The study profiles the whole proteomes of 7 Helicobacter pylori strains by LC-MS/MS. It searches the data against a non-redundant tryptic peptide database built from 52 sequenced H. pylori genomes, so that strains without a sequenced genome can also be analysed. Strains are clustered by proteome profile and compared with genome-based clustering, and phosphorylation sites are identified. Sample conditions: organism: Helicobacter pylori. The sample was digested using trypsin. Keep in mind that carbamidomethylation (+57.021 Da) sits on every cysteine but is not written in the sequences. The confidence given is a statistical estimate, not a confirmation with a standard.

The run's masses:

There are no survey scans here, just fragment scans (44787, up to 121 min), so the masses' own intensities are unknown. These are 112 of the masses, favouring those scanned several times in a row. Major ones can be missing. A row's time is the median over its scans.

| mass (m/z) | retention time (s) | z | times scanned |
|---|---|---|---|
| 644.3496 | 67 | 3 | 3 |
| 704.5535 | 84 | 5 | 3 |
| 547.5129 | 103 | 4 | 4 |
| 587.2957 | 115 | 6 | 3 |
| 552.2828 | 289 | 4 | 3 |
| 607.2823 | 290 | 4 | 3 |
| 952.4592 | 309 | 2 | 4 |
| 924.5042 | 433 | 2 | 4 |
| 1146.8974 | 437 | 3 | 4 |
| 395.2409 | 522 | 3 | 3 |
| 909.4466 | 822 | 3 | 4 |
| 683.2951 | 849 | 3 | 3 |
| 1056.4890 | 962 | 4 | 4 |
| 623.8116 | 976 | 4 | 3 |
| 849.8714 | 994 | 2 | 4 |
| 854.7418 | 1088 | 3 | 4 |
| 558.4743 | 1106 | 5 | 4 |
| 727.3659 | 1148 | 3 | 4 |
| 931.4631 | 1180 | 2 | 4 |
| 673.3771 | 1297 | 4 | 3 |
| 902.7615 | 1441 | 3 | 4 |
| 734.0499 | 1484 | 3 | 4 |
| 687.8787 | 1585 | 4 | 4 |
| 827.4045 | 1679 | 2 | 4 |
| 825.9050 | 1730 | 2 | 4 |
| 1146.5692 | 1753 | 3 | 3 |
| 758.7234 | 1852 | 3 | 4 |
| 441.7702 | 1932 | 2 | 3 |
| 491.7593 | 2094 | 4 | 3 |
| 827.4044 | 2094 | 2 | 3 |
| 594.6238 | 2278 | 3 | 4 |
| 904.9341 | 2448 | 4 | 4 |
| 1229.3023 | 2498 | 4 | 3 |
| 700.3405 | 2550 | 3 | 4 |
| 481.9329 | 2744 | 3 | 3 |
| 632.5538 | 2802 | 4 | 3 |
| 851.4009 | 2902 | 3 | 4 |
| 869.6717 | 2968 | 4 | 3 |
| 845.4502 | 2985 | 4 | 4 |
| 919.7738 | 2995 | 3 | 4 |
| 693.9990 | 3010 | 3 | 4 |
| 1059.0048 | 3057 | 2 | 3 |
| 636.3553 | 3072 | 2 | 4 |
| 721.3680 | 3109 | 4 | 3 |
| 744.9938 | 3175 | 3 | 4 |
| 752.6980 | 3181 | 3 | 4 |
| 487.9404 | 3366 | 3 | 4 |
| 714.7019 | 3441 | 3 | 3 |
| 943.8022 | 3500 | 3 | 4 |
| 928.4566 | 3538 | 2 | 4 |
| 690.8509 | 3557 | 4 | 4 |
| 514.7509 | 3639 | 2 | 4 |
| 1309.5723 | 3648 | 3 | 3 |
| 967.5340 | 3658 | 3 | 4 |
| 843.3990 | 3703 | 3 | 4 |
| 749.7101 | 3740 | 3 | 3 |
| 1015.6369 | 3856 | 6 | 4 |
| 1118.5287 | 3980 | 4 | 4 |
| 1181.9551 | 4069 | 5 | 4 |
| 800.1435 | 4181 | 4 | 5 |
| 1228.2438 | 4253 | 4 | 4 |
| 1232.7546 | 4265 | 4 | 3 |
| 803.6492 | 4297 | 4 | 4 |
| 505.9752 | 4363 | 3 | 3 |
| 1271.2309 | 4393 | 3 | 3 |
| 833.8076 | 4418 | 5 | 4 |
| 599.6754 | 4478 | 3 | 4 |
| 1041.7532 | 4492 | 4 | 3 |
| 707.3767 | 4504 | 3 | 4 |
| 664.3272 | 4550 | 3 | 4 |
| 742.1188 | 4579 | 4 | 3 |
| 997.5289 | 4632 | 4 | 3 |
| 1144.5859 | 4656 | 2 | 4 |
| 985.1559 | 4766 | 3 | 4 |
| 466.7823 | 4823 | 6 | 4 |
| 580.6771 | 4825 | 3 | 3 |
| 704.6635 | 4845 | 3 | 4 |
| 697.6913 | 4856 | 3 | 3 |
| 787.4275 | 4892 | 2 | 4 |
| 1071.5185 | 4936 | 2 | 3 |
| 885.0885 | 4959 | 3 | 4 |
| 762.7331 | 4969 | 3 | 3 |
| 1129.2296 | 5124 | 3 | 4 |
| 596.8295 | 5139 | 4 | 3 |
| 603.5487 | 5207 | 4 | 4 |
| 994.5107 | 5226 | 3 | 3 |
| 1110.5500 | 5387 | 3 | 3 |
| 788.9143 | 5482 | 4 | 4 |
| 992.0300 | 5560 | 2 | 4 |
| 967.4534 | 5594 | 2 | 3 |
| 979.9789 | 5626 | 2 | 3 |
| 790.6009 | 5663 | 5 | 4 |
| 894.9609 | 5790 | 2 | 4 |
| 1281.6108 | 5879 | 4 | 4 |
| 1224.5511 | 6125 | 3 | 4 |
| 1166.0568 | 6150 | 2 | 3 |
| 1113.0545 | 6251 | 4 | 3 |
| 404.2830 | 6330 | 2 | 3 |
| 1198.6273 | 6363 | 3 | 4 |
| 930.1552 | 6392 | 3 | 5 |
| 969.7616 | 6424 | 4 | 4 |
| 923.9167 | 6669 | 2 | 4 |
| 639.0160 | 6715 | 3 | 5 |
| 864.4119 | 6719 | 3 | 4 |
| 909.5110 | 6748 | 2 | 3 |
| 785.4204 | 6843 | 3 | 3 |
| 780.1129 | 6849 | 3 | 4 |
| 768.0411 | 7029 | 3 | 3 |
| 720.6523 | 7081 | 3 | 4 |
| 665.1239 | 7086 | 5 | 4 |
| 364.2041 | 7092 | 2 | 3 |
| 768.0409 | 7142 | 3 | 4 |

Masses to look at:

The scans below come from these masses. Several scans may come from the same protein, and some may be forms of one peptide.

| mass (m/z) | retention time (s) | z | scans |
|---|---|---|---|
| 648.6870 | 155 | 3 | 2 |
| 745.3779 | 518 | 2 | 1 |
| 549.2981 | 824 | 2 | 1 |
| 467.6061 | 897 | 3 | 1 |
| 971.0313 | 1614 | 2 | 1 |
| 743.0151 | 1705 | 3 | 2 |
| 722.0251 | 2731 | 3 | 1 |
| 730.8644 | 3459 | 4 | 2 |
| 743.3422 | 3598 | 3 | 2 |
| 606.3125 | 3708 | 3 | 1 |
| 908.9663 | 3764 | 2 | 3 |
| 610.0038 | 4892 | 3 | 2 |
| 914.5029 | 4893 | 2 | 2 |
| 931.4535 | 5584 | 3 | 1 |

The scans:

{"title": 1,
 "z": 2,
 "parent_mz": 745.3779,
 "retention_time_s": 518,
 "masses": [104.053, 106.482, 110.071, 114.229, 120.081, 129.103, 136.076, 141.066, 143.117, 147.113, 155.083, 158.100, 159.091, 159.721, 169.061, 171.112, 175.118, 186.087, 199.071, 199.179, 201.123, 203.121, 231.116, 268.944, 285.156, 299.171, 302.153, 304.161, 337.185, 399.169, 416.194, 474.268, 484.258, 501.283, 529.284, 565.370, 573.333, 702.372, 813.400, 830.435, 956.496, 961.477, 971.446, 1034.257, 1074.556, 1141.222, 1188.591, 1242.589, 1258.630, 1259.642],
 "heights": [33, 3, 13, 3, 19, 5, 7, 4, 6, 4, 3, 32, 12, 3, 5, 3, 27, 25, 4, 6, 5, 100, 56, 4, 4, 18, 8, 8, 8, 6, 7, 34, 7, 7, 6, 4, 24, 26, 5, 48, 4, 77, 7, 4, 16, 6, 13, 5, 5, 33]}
Peak assignments:
y1 +R	175.118
y2 +E	304.161
y4 +GI	474.268
y5 +V	573.333
y6 +E	702.372
y7 +Q	830.435
y8 +M	961.477
y9 +L	1074.556
y10 +N	1188.591
y11 +A	1259.642
b2 +MV	231.116
b3 +A	302.153
b4 +N	416.194
b5 +L	529.284
y7-NH3	813.400
b4-NH3	399.169
a2	203.121
a5	501.283
int VA-CO	143.117
int VA	171.112
int AN	186.087
int VAN	285.156
int ANL	299.171
immonium M	104.053
What it could be:
#1 MVANLMQEVGIER, probability 0.99
From: Ribose-phosphate pyrophosphokinase (prs, Q9ZLA1)

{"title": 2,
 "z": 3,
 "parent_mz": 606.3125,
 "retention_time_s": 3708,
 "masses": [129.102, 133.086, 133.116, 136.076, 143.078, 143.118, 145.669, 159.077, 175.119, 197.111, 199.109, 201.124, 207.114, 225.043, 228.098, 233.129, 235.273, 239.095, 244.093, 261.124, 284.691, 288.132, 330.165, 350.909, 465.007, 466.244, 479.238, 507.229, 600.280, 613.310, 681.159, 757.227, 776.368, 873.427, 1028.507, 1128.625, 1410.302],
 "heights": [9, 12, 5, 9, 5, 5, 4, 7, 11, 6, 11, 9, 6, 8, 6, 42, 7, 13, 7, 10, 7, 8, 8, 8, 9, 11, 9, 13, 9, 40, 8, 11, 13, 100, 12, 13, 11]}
Peak assignments:
y1 +R	175.119
y4 +GYA	466.244
y5 +F	613.310
y6 +Y	776.368
y7 +P	873.427
b3-H2O	228.098
immonium Y	136.076
What it could be:
#1 SSANSITAVLPYFGYAR, probability 0.90
From: Ribose-phosphate pyrophosphokinase (prs, Q9ZLA1)

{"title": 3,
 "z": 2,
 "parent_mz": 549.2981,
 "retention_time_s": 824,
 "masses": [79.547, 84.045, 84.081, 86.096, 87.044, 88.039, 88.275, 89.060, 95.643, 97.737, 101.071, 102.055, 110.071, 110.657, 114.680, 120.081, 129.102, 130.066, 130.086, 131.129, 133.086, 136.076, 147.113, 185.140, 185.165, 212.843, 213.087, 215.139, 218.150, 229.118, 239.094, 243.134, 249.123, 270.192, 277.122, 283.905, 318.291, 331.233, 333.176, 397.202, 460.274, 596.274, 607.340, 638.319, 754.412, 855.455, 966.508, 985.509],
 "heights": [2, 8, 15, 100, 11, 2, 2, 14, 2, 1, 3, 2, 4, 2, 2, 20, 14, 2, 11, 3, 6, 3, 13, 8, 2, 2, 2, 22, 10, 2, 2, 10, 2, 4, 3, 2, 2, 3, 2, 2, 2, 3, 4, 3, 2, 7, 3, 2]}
Peak assignments:
y1 +K	147.113
y3 +AL	331.233
y4 +E	460.274
y5 +F	607.340
y6 +F	754.412
y7 +T	855.455
b2 +IE	243.134
b5 +TFF	638.319
y1-H2O	129.102
y1-NH3	130.086
y8-H2O	966.508
a2	215.139
int TF	249.123
int FE	277.122
immonium E-H2O	84.045
immonium K-NH3	84.081
immonium L/I	86.096
immonium E	102.055
immonium F	120.081
What it could be:
#1 IETFFEALK, probability 0.99
From: Cytochrome-c peroxidase (EC518_04005, A0A438XQ41)

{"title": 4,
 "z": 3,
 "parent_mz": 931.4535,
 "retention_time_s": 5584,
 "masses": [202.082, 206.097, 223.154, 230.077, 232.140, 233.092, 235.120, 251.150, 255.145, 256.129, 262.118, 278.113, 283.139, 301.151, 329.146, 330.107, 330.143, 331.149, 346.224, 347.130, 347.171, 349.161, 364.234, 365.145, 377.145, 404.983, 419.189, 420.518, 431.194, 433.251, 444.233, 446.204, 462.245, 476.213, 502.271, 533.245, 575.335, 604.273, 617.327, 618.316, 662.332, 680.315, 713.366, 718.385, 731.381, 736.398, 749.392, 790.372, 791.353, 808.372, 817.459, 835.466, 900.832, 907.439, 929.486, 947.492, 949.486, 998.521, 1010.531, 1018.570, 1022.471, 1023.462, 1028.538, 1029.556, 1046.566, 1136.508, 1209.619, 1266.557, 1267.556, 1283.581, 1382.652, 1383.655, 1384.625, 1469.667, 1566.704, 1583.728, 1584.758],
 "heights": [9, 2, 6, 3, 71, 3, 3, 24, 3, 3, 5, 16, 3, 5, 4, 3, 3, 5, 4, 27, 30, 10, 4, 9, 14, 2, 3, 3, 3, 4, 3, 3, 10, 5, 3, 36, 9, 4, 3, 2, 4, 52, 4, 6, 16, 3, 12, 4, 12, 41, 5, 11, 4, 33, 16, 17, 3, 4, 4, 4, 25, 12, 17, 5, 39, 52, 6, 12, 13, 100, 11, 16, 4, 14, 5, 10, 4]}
Peak assignments:
y2 +GR	232.140
y3 +D	347.171
y4 +W	533.245
y5 +F	680.315
y6 +Q	808.372
y7 +V	907.439
y8 +D	1022.471
y9 +N	1136.508
y10 +F	1283.581
y11 +V	1382.652
y12 +S	1469.667
y13 +N	1583.728
b3 +NPH	349.161
b4 +L	462.245
b5 +L	575.335
b7 +SS	749.392
b9 +PT	947.492
b10 +V	1046.566
b11 +Y	1209.619
b12²⁺ +N	662.332
y3-NH3	330.143
y6-H2O	790.372
y6-NH3	791.353
y10-NH3	1266.557
y13-NH3	1566.704
b3-H2O	331.149
b4-H2O	444.233
b7-H2O	731.381
b9-H2O	929.486
b10-H2O	1028.538
a10	1018.570
int NS	202.082
int HL-CO	223.154
int ND	230.077
int PH	235.120
int HL	251.150
int FN	262.118
int YN	278.113
int NSV-H2O	283.139
int NSV	301.151
int NDV	329.146
int YNS-H2O	347.130
int HLL	364.234
int YNS	365.145
int FND	377.145
int VFND	476.213
y8 13C	1023.462
b10-H2O 13C	1029.556
y10-NH3 13C	1267.556
y11 13C	1383.655
What it could be:
#1 NPHLLSSPTVYNSVFNDVQFWDGR, probability 0.99
From: Cytochrome-c peroxidase (EC518_04005, A0A438XQ41)

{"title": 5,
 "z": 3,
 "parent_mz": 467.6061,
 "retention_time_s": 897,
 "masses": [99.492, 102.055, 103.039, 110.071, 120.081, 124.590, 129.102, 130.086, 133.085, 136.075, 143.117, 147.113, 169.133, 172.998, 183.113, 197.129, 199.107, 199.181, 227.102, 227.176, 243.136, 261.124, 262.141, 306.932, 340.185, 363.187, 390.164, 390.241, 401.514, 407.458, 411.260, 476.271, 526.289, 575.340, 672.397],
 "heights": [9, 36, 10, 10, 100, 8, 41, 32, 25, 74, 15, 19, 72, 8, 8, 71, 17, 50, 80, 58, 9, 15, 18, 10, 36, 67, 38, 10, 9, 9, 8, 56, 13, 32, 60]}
Peak assignments:
y1 +K	147.113
y2 +D	262.141
y3 +T	363.187
y4 +I	476.271
y5 +V	575.340
y6 +P	672.397
b2 +IL	227.176
b3 +Y	390.241
y1-H2O	129.102
y1-NH3	130.086
a2	199.181
int PV-CO	169.133
int PV	197.129
int PE-CO	199.107
int PE	227.102
int EL	243.136
int YP	261.124
int PEL	340.185
int YPE	390.164
int PVIT	411.260
int PVITD	526.289
immonium E	102.055
immonium Y	136.075
What it could be:
#1 ILYPELPVITDK, probability 0.99
From: a variant or close relative of Cytochrome-c peroxidase (EC518_04005, A0A438XQ41)

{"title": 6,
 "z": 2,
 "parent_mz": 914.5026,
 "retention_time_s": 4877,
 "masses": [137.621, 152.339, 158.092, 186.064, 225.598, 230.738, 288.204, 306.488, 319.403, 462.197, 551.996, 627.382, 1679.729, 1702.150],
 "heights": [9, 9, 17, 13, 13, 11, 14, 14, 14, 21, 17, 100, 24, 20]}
Peak assignments:
y2 +LR	288.204
y5 +PLE	627.382
b4	462.197
a2	158.092
What it could be:
#1 NAFEVLTNAQIPLELR, probability 0.60
From: LapA family protein (AM496_05400, A0ABD4B5L0), if the peptide is right

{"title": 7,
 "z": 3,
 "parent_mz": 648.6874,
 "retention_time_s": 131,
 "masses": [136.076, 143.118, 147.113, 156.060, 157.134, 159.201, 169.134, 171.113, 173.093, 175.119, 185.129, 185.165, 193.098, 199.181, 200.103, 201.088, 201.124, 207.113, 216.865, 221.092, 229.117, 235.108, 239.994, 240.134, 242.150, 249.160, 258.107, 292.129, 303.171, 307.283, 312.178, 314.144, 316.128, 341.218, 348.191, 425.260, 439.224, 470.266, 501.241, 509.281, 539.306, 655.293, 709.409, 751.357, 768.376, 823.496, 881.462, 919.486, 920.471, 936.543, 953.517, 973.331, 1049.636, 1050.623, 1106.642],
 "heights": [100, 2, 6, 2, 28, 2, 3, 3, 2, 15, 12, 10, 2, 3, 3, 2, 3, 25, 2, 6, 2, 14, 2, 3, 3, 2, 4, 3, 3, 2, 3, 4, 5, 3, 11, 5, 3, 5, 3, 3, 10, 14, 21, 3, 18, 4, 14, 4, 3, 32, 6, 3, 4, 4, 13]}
Peak assignments:
y1 +R	175.119
y2 +H	312.178
y3 +L	425.260
y4 +N	539.306
y6 +GL	709.409
y8 +NL	936.543
y10 +GI	1106.642
b2 +AL	185.129
b3 +Y	348.191
a2	157.134
int GI-CO	143.118
int GI	171.113
int YG-CO	193.098
int AQ	200.103
int YA-CO	207.113
int YG	221.092
int YA	235.108
int AYG	292.129
int GAQG	314.144
int INL	341.218
immonium Y	136.076
What it could be:
#1 ALYAYGAQGINLGLNLHR, probability 0.99
From: HIT domain-containing protein (HG562_03240, A0AAE7P915)

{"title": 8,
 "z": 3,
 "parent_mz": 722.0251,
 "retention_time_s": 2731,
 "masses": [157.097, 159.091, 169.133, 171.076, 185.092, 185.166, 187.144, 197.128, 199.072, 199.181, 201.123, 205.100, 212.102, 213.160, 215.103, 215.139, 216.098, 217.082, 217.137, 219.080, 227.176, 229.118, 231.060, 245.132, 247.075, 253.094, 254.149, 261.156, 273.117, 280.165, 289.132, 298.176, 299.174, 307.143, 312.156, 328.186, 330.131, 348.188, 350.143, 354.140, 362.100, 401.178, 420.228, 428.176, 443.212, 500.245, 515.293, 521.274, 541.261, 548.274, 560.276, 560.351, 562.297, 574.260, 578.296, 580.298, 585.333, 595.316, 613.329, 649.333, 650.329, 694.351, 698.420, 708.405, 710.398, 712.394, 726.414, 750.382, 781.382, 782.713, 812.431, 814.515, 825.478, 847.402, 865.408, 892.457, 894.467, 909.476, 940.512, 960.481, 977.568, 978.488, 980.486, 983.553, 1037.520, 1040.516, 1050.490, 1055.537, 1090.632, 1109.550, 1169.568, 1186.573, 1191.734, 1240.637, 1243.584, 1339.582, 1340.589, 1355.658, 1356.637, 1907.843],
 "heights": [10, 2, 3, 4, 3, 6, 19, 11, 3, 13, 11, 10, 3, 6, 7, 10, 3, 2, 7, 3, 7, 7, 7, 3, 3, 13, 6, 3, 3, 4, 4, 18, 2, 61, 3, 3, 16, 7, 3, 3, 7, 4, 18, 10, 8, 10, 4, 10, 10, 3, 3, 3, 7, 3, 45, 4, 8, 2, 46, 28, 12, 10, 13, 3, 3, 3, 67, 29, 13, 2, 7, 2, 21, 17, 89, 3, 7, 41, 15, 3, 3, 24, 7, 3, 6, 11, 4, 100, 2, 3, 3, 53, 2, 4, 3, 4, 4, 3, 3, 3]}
Peak assignments:
y2 +CK	307.143
y3 +I	420.228
y4 +T	521.274
y5 +G	578.296
y6 +A	649.333
y7 +T	750.382
y8 +D	865.408
y9 +I	978.488
y12 +DDM	1339.582
b3 +ERD	401.178
b4 +V	500.245
b5 +I	613.329
b6 +L	726.414
b7 +V	825.478
b8 +D	940.512
b9 +D	1055.537
b10 +M	1186.573
b11²⁺ +I	650.329
y2-H2O	289.132
y8-H2O	847.402
y9-H2O	960.481
b5-H2O	595.316
b6-H2O	708.405
b9-H2O	1037.520
a5	585.333
a6	698.420
int VI-CO	185.166
int DT-H2O	199.072
int IL-CO	199.181
int ID-CO	201.123
int VI	213.160
int DV	215.103
int DT	217.082
int MI-CO	217.137
int DM-CO	219.080
int IL	227.176
int ID	229.118
int DD	231.060
int MI	245.132
int DM	247.075
int DVI	328.186
int VDD	330.131
int DDM	362.100
int LVDD	443.212
y12 13C	1340.589
What it could be:
#1 ERDVILVDDMIDTAGTICK, probability 0.99
From: Ribose-phosphate pyrophosphokinase (prs, Q9ZLA1)
Likely interfering peptide: LTTMSGAFDSLMPHDLVNSK, charge 3, m/z 722.02; its peaks: b2 215.139, y3 348.188, y7 812.431, y8 909.476, y9 1040.516, y11 1240.637, y12 1355.658

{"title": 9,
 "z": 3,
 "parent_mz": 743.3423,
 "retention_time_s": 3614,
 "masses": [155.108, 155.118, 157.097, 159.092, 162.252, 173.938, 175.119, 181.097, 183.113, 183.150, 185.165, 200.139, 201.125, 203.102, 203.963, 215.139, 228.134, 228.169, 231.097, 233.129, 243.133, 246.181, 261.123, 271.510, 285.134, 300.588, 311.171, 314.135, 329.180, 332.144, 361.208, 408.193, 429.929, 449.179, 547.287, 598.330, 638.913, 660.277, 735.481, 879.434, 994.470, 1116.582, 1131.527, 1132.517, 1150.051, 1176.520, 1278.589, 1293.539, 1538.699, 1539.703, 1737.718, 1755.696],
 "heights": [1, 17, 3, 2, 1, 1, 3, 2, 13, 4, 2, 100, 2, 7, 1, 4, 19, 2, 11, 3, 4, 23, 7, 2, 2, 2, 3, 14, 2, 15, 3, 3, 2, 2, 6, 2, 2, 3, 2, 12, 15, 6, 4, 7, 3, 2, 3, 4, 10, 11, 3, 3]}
Peak assignments:
y2 +VK	246.181
y3 +D	361.208
y4 +W	547.287
y7 +GQF	879.434
y8 +N(deam)	994.470
y9 +H	1131.527
y10 +F	1278.589
y12 +PY	1538.699
b2 +NI	228.134
b3 +T	329.180
y2-H2O	228.169
b3-H2O	311.171
a2	200.139
int TE-CO	203.102
int IT	215.139
int TE	231.097
int PY-CO	233.129
int PY	261.123
int FH	285.134
int TET-H2O	314.135
int TET	332.144
int PYF	408.193
int FWD	449.179
int PYFHN(deam)	660.277
immonium W	159.092
y12 13C	1539.703
What it could be:
#1 NITETMPYFHN(deam)GQFWDVK, probability 0.98
From: Cytochrome-c peroxidase (EC518_04005, A0A438XQ41)

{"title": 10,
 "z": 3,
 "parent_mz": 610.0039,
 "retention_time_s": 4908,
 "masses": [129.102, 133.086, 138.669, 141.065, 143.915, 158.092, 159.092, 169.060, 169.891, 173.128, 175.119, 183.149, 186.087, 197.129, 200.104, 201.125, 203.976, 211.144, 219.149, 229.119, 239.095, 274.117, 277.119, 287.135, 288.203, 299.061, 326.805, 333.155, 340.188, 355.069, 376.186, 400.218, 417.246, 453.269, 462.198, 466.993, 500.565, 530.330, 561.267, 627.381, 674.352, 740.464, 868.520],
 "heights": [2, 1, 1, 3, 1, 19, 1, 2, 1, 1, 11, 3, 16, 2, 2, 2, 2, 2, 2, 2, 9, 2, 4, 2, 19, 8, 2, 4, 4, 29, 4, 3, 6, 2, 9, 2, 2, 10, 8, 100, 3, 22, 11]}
Peak assignments:
y1 +R	175.119
y2 +L	288.203
y3 +E	417.246
y4 +L	530.330
y5 +P	627.381
y6 +I	740.464
y7 +Q	868.520
b2 +NA	186.087
b3 +F	333.155
b4 +E	462.198
b5 +V	561.267
b6 +L	674.352
y3-NH3	400.218
b2-NH3	169.060
a2	158.092
int IP-CO	183.149
int AQ	200.104
int EV-CO	201.125
int IP	211.144
int EV	229.119
int FE	277.119
int TNA	287.135
int PLE	340.188
int FEV	376.186
int IPLE	453.269
a2 13C	159.092
What it could be:
#1 NAFEVLTNAQIPLELR, probability 0.99
From: LapA family protein (AM496_05400, A0ABD4B5L0)

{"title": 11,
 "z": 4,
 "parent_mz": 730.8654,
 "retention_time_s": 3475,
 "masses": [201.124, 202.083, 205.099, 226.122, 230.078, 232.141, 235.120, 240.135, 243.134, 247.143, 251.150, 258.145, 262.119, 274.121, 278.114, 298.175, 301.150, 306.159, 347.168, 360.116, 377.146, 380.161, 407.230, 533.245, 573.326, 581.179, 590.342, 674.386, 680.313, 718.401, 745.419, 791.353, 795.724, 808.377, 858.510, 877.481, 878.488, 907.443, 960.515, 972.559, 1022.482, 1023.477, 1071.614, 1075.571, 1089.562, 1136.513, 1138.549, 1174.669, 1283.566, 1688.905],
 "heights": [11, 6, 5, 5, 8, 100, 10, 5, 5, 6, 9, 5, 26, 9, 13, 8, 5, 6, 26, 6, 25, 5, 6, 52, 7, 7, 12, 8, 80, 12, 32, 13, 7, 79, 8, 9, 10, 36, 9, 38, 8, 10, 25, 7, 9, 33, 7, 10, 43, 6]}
Compared with scan 4, this peptide measures about 128.09 Da heavier. Shared peaks include scan 4's y3, y4, y5, y6, y7, y8, y9 and y10. Moved by the same mass: scan 4's b4 to 590.342 (b5 here), b7 to 877.481 (b8 here), b9 to 1075.571 (b10 here), b10 to 1174.669 (b11 here).
Peak assignments:
y2 +GR	232.141
y3 +D	347.168
y4 +W	533.245
y5 +F	680.313
y6 +Q	808.377
y7 +V	907.443
y8 +D	1022.482
y9 +N	1136.513
y10 +F	1283.566
b5	590.342
b8 +LSS	877.481
b10 +PT	1075.571
b11 +V	1174.669
y6-NH3	791.353
b2-NH3	226.122
b5-NH3	573.326
int LS	201.124
int NS	202.083
int ND	230.078
int PH	235.120
int VF	247.143
int HL	251.150
int FN	262.119
int YN	278.114
int PTV	298.175
int NSV	301.150
int FND	377.146
b8 13C	878.488
y8 13C	1023.477
What it could be:
#1 KNPHLLSSPTVYNSVFNDVQFWDGR, probability 0.99
From: Cytochrome-c peroxidase (EC518_04005, A0A438XQ41)

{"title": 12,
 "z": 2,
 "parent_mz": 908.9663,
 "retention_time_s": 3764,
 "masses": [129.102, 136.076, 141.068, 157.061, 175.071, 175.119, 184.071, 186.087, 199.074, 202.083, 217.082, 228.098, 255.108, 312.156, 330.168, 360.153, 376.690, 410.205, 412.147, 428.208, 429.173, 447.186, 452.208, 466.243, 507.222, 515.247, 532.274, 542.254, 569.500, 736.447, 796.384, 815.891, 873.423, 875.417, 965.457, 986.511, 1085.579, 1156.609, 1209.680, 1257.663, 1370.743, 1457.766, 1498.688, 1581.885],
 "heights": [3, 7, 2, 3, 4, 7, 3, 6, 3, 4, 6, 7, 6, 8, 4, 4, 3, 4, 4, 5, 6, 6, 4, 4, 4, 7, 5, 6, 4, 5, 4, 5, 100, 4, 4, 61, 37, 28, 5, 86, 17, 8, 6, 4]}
The same neutral mass as scan 2, at another charge. The peaks in common include scan 2's y1, y4 and y7.
Peak assignments:
y1 +R	175.119
y4 +GYA	466.243
y7 +PYF	873.423
y8 +L	986.511
y9 +V	1085.579
y10 +A	1156.609
y11 +T	1257.663
y12 +I	1370.743
y13 +S	1457.766
b2 +SS	175.071
b4 +AN	360.153
b5 +S	447.186
b2-H2O	157.061
b3-H2O	228.098
b5-H2O	429.173
b6-H2O	542.254
int NS-H2O	184.071
int AN	186.087
int NS	202.083
immonium Y	136.076
What it could be:
#1 SSANSITAVLPYFGYAR, probability 0.99
From: Ribose-phosphate pyrophosphokinase (prs, Q9ZLA1)

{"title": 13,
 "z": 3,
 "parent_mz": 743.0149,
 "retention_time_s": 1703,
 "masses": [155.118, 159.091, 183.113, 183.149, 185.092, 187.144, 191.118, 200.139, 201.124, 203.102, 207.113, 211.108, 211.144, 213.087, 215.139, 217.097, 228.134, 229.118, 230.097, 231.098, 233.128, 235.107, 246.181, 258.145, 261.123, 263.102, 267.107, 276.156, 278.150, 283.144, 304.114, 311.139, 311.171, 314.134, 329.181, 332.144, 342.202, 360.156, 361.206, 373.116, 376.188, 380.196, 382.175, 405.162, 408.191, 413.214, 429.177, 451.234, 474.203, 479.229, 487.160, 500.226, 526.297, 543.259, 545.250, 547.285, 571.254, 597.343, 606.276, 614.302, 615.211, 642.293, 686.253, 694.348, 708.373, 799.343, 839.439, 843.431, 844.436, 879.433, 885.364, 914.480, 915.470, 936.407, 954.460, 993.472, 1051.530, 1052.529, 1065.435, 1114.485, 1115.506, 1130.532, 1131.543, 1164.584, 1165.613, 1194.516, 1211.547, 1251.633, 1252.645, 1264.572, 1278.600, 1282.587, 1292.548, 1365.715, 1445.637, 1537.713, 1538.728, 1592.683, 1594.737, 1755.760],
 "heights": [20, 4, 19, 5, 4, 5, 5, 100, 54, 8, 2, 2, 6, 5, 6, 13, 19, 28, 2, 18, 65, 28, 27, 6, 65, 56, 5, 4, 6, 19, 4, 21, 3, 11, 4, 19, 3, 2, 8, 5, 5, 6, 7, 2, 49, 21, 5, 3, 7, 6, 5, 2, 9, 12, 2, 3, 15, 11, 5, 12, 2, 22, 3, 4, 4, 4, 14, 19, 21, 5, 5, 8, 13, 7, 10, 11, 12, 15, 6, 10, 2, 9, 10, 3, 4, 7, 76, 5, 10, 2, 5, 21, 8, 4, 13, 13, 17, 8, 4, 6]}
Compared with scan 9, the neutral mass is about 0.98 Da lighter. Shared peaks include that scan's b2, b3, y2, y3, y4 and y7. Moved by the same mass: scan 9's y8 to 993.472, y9 to 1130.532, y12 to 1537.713.
Peak assignments:
y2 +VK	246.181
y3 +D	361.206
y4 +W	547.285
y5 +F	694.348
y7 +GQ	879.433
y8 +N	993.472
y9 +H	1130.532
y12 +PYF	1537.713
b2 +NI	228.134
b3 +T	329.181
b2-NH3	211.108
b3-H2O	311.171
a2	200.139
immonium W	159.091
y9 13C	1131.543
y12 13C	1538.728
What it could be:
#1 NITETMPYFHNGQFWDVK, probability 0.99
From: Cytochrome-c peroxidase (EC518_04005, A0A438XQ41)
Likely interfering peptide: DLLTTSDIISIHAPLNENTR, charge 3, m/z 741.73; its peaks: b2 229.118, b3 342.202, y7 843.431, y9 1051.530, y11 1251.633

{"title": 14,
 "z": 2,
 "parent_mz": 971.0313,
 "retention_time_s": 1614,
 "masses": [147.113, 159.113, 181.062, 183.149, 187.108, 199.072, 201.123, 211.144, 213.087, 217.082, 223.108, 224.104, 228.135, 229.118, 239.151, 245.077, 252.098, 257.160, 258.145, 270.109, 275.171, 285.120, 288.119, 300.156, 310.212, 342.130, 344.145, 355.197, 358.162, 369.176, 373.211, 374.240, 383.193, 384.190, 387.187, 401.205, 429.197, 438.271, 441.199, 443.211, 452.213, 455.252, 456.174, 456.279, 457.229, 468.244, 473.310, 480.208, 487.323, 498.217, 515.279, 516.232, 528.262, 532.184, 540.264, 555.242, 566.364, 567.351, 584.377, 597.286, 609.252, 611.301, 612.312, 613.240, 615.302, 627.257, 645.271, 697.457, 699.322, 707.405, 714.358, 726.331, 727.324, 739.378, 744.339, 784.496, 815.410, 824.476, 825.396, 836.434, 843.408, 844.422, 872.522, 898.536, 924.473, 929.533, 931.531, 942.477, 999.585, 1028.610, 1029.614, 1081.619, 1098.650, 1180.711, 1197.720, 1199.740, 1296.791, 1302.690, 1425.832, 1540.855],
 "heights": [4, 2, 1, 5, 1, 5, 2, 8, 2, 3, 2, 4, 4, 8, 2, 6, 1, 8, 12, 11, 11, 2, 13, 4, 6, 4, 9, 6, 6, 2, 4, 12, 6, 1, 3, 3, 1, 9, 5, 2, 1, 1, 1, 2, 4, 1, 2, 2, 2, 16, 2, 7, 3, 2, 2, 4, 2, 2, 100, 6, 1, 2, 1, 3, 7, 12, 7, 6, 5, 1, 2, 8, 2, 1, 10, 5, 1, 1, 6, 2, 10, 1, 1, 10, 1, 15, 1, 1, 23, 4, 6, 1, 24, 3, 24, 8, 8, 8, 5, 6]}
Peak assignments:
y1 +K	147.113
y2 +Q	275.171
y3 +V	374.240
y4 +L	487.323
y5 +P	584.377
y6 +I	697.457
y7 +S	784.496
y8 +N	898.536
y9 +T	999.585
y10 +V	1098.650
y11 +V	1197.720
y12 +V	1296.791
y13 +E	1425.832
y14 +D	1540.855
b2 +ES	217.082
b3 +A	288.119
b4 +L	401.205
b5 +D	516.232
b6 +E	645.271
b7 +V	744.339
b8 +V	843.408
b9 +V	942.477
y2-H2O	257.160
y2-NH3	258.145
y5-NH3	567.351
y10-NH3	1081.619
b2-H2O	199.072
b3-H2O	270.109
b4-H2O	383.193
b5-H2O	498.217
b6-H2O	627.257
b7-H2O	726.331
b8-H2O	825.396
b9-H2O	924.473
a4	373.211
a8	815.410
int IP-CO	183.149
int VT	201.123
int IP	211.144
int VQ	228.135
int LD	229.118
int DE	245.077
int ALD	300.156
int PLV	310.212
int DEV	344.145
int LDE	358.162
int SALD	387.187
int ALDE	429.197
int PLVQ	438.271
int DEVV	443.211
int LDEV	457.229
b4-H2O 13C	384.190
b7-H2O 13C	727.324
b8 13C	844.422
What it could be:
#1 ESALDEVVVTNSIPLVQK, probability 0.99
From: Ribose-phosphate pyrophosphokinase (prs, Q9ZLA1)

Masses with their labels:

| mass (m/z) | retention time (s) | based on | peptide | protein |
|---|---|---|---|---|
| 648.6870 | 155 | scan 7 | ALYAYGAQGINLGLNLHR | HIT domain-containing protein (A0AAE7P915) |
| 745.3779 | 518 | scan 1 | MVANLMQEVGIER | prs |
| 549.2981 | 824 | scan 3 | IETFFEALK | Cytochrome-c peroxidase (A0A438XQ41) |
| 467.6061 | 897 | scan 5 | ILYPELPVITDK | a variant or close relative of Cytochrome-c peroxidase (A0A438XQ41) |
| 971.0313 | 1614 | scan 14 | ESALDEVVVTNSIPLVQK | prs |
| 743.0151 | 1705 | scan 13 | NITETMPYFHNGQFWDVK | Cytochrome-c peroxidase (A0A438XQ41) |
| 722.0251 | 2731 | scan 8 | ERDVILVDDMIDTAGTICK | prs |
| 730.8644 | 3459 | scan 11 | KNPHLLSSPTVYNSVFNDVQFWDGR | Cytochrome-c peroxidase (A0A438XQ41) |
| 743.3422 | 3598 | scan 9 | NITETMPYFHN(deam)GQFWDVK | Cytochrome-c peroxidase (A0A438XQ41) |
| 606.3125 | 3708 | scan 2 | SSANSITAVLPYFGYAR | prs |
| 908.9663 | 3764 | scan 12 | SSANSITAVLPYFGYAR | prs |
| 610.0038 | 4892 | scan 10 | NAFEVLTNAQIPLELR | LapA family protein (A0ABD4B5L0) |
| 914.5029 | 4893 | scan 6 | NAFEVLTNAQIPLELR (uncertain) | LapA family protein (A0ABD4B5L0), if the peptide is right |
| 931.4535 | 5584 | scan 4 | NPHLLSSPTVYNSVFNDVQFWDGR | Cytochrome-c peroxidase (A0A438XQ41) |

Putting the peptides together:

- Scans 1, 2, 8, 12 and 14: 4 peptides of Ribose-phosphate pyrophosphokinase (prs, Q9ZLA1). These scans cover residues 89-105, 120-132, 220-238 and 270-287 of its 318 residues.
- Scans 3, 4, 5, 9, 11 and 13: 5 peptides of Cytochrome-c peroxidase (EC518_04005, A0A438XQ41) or of its close relatives.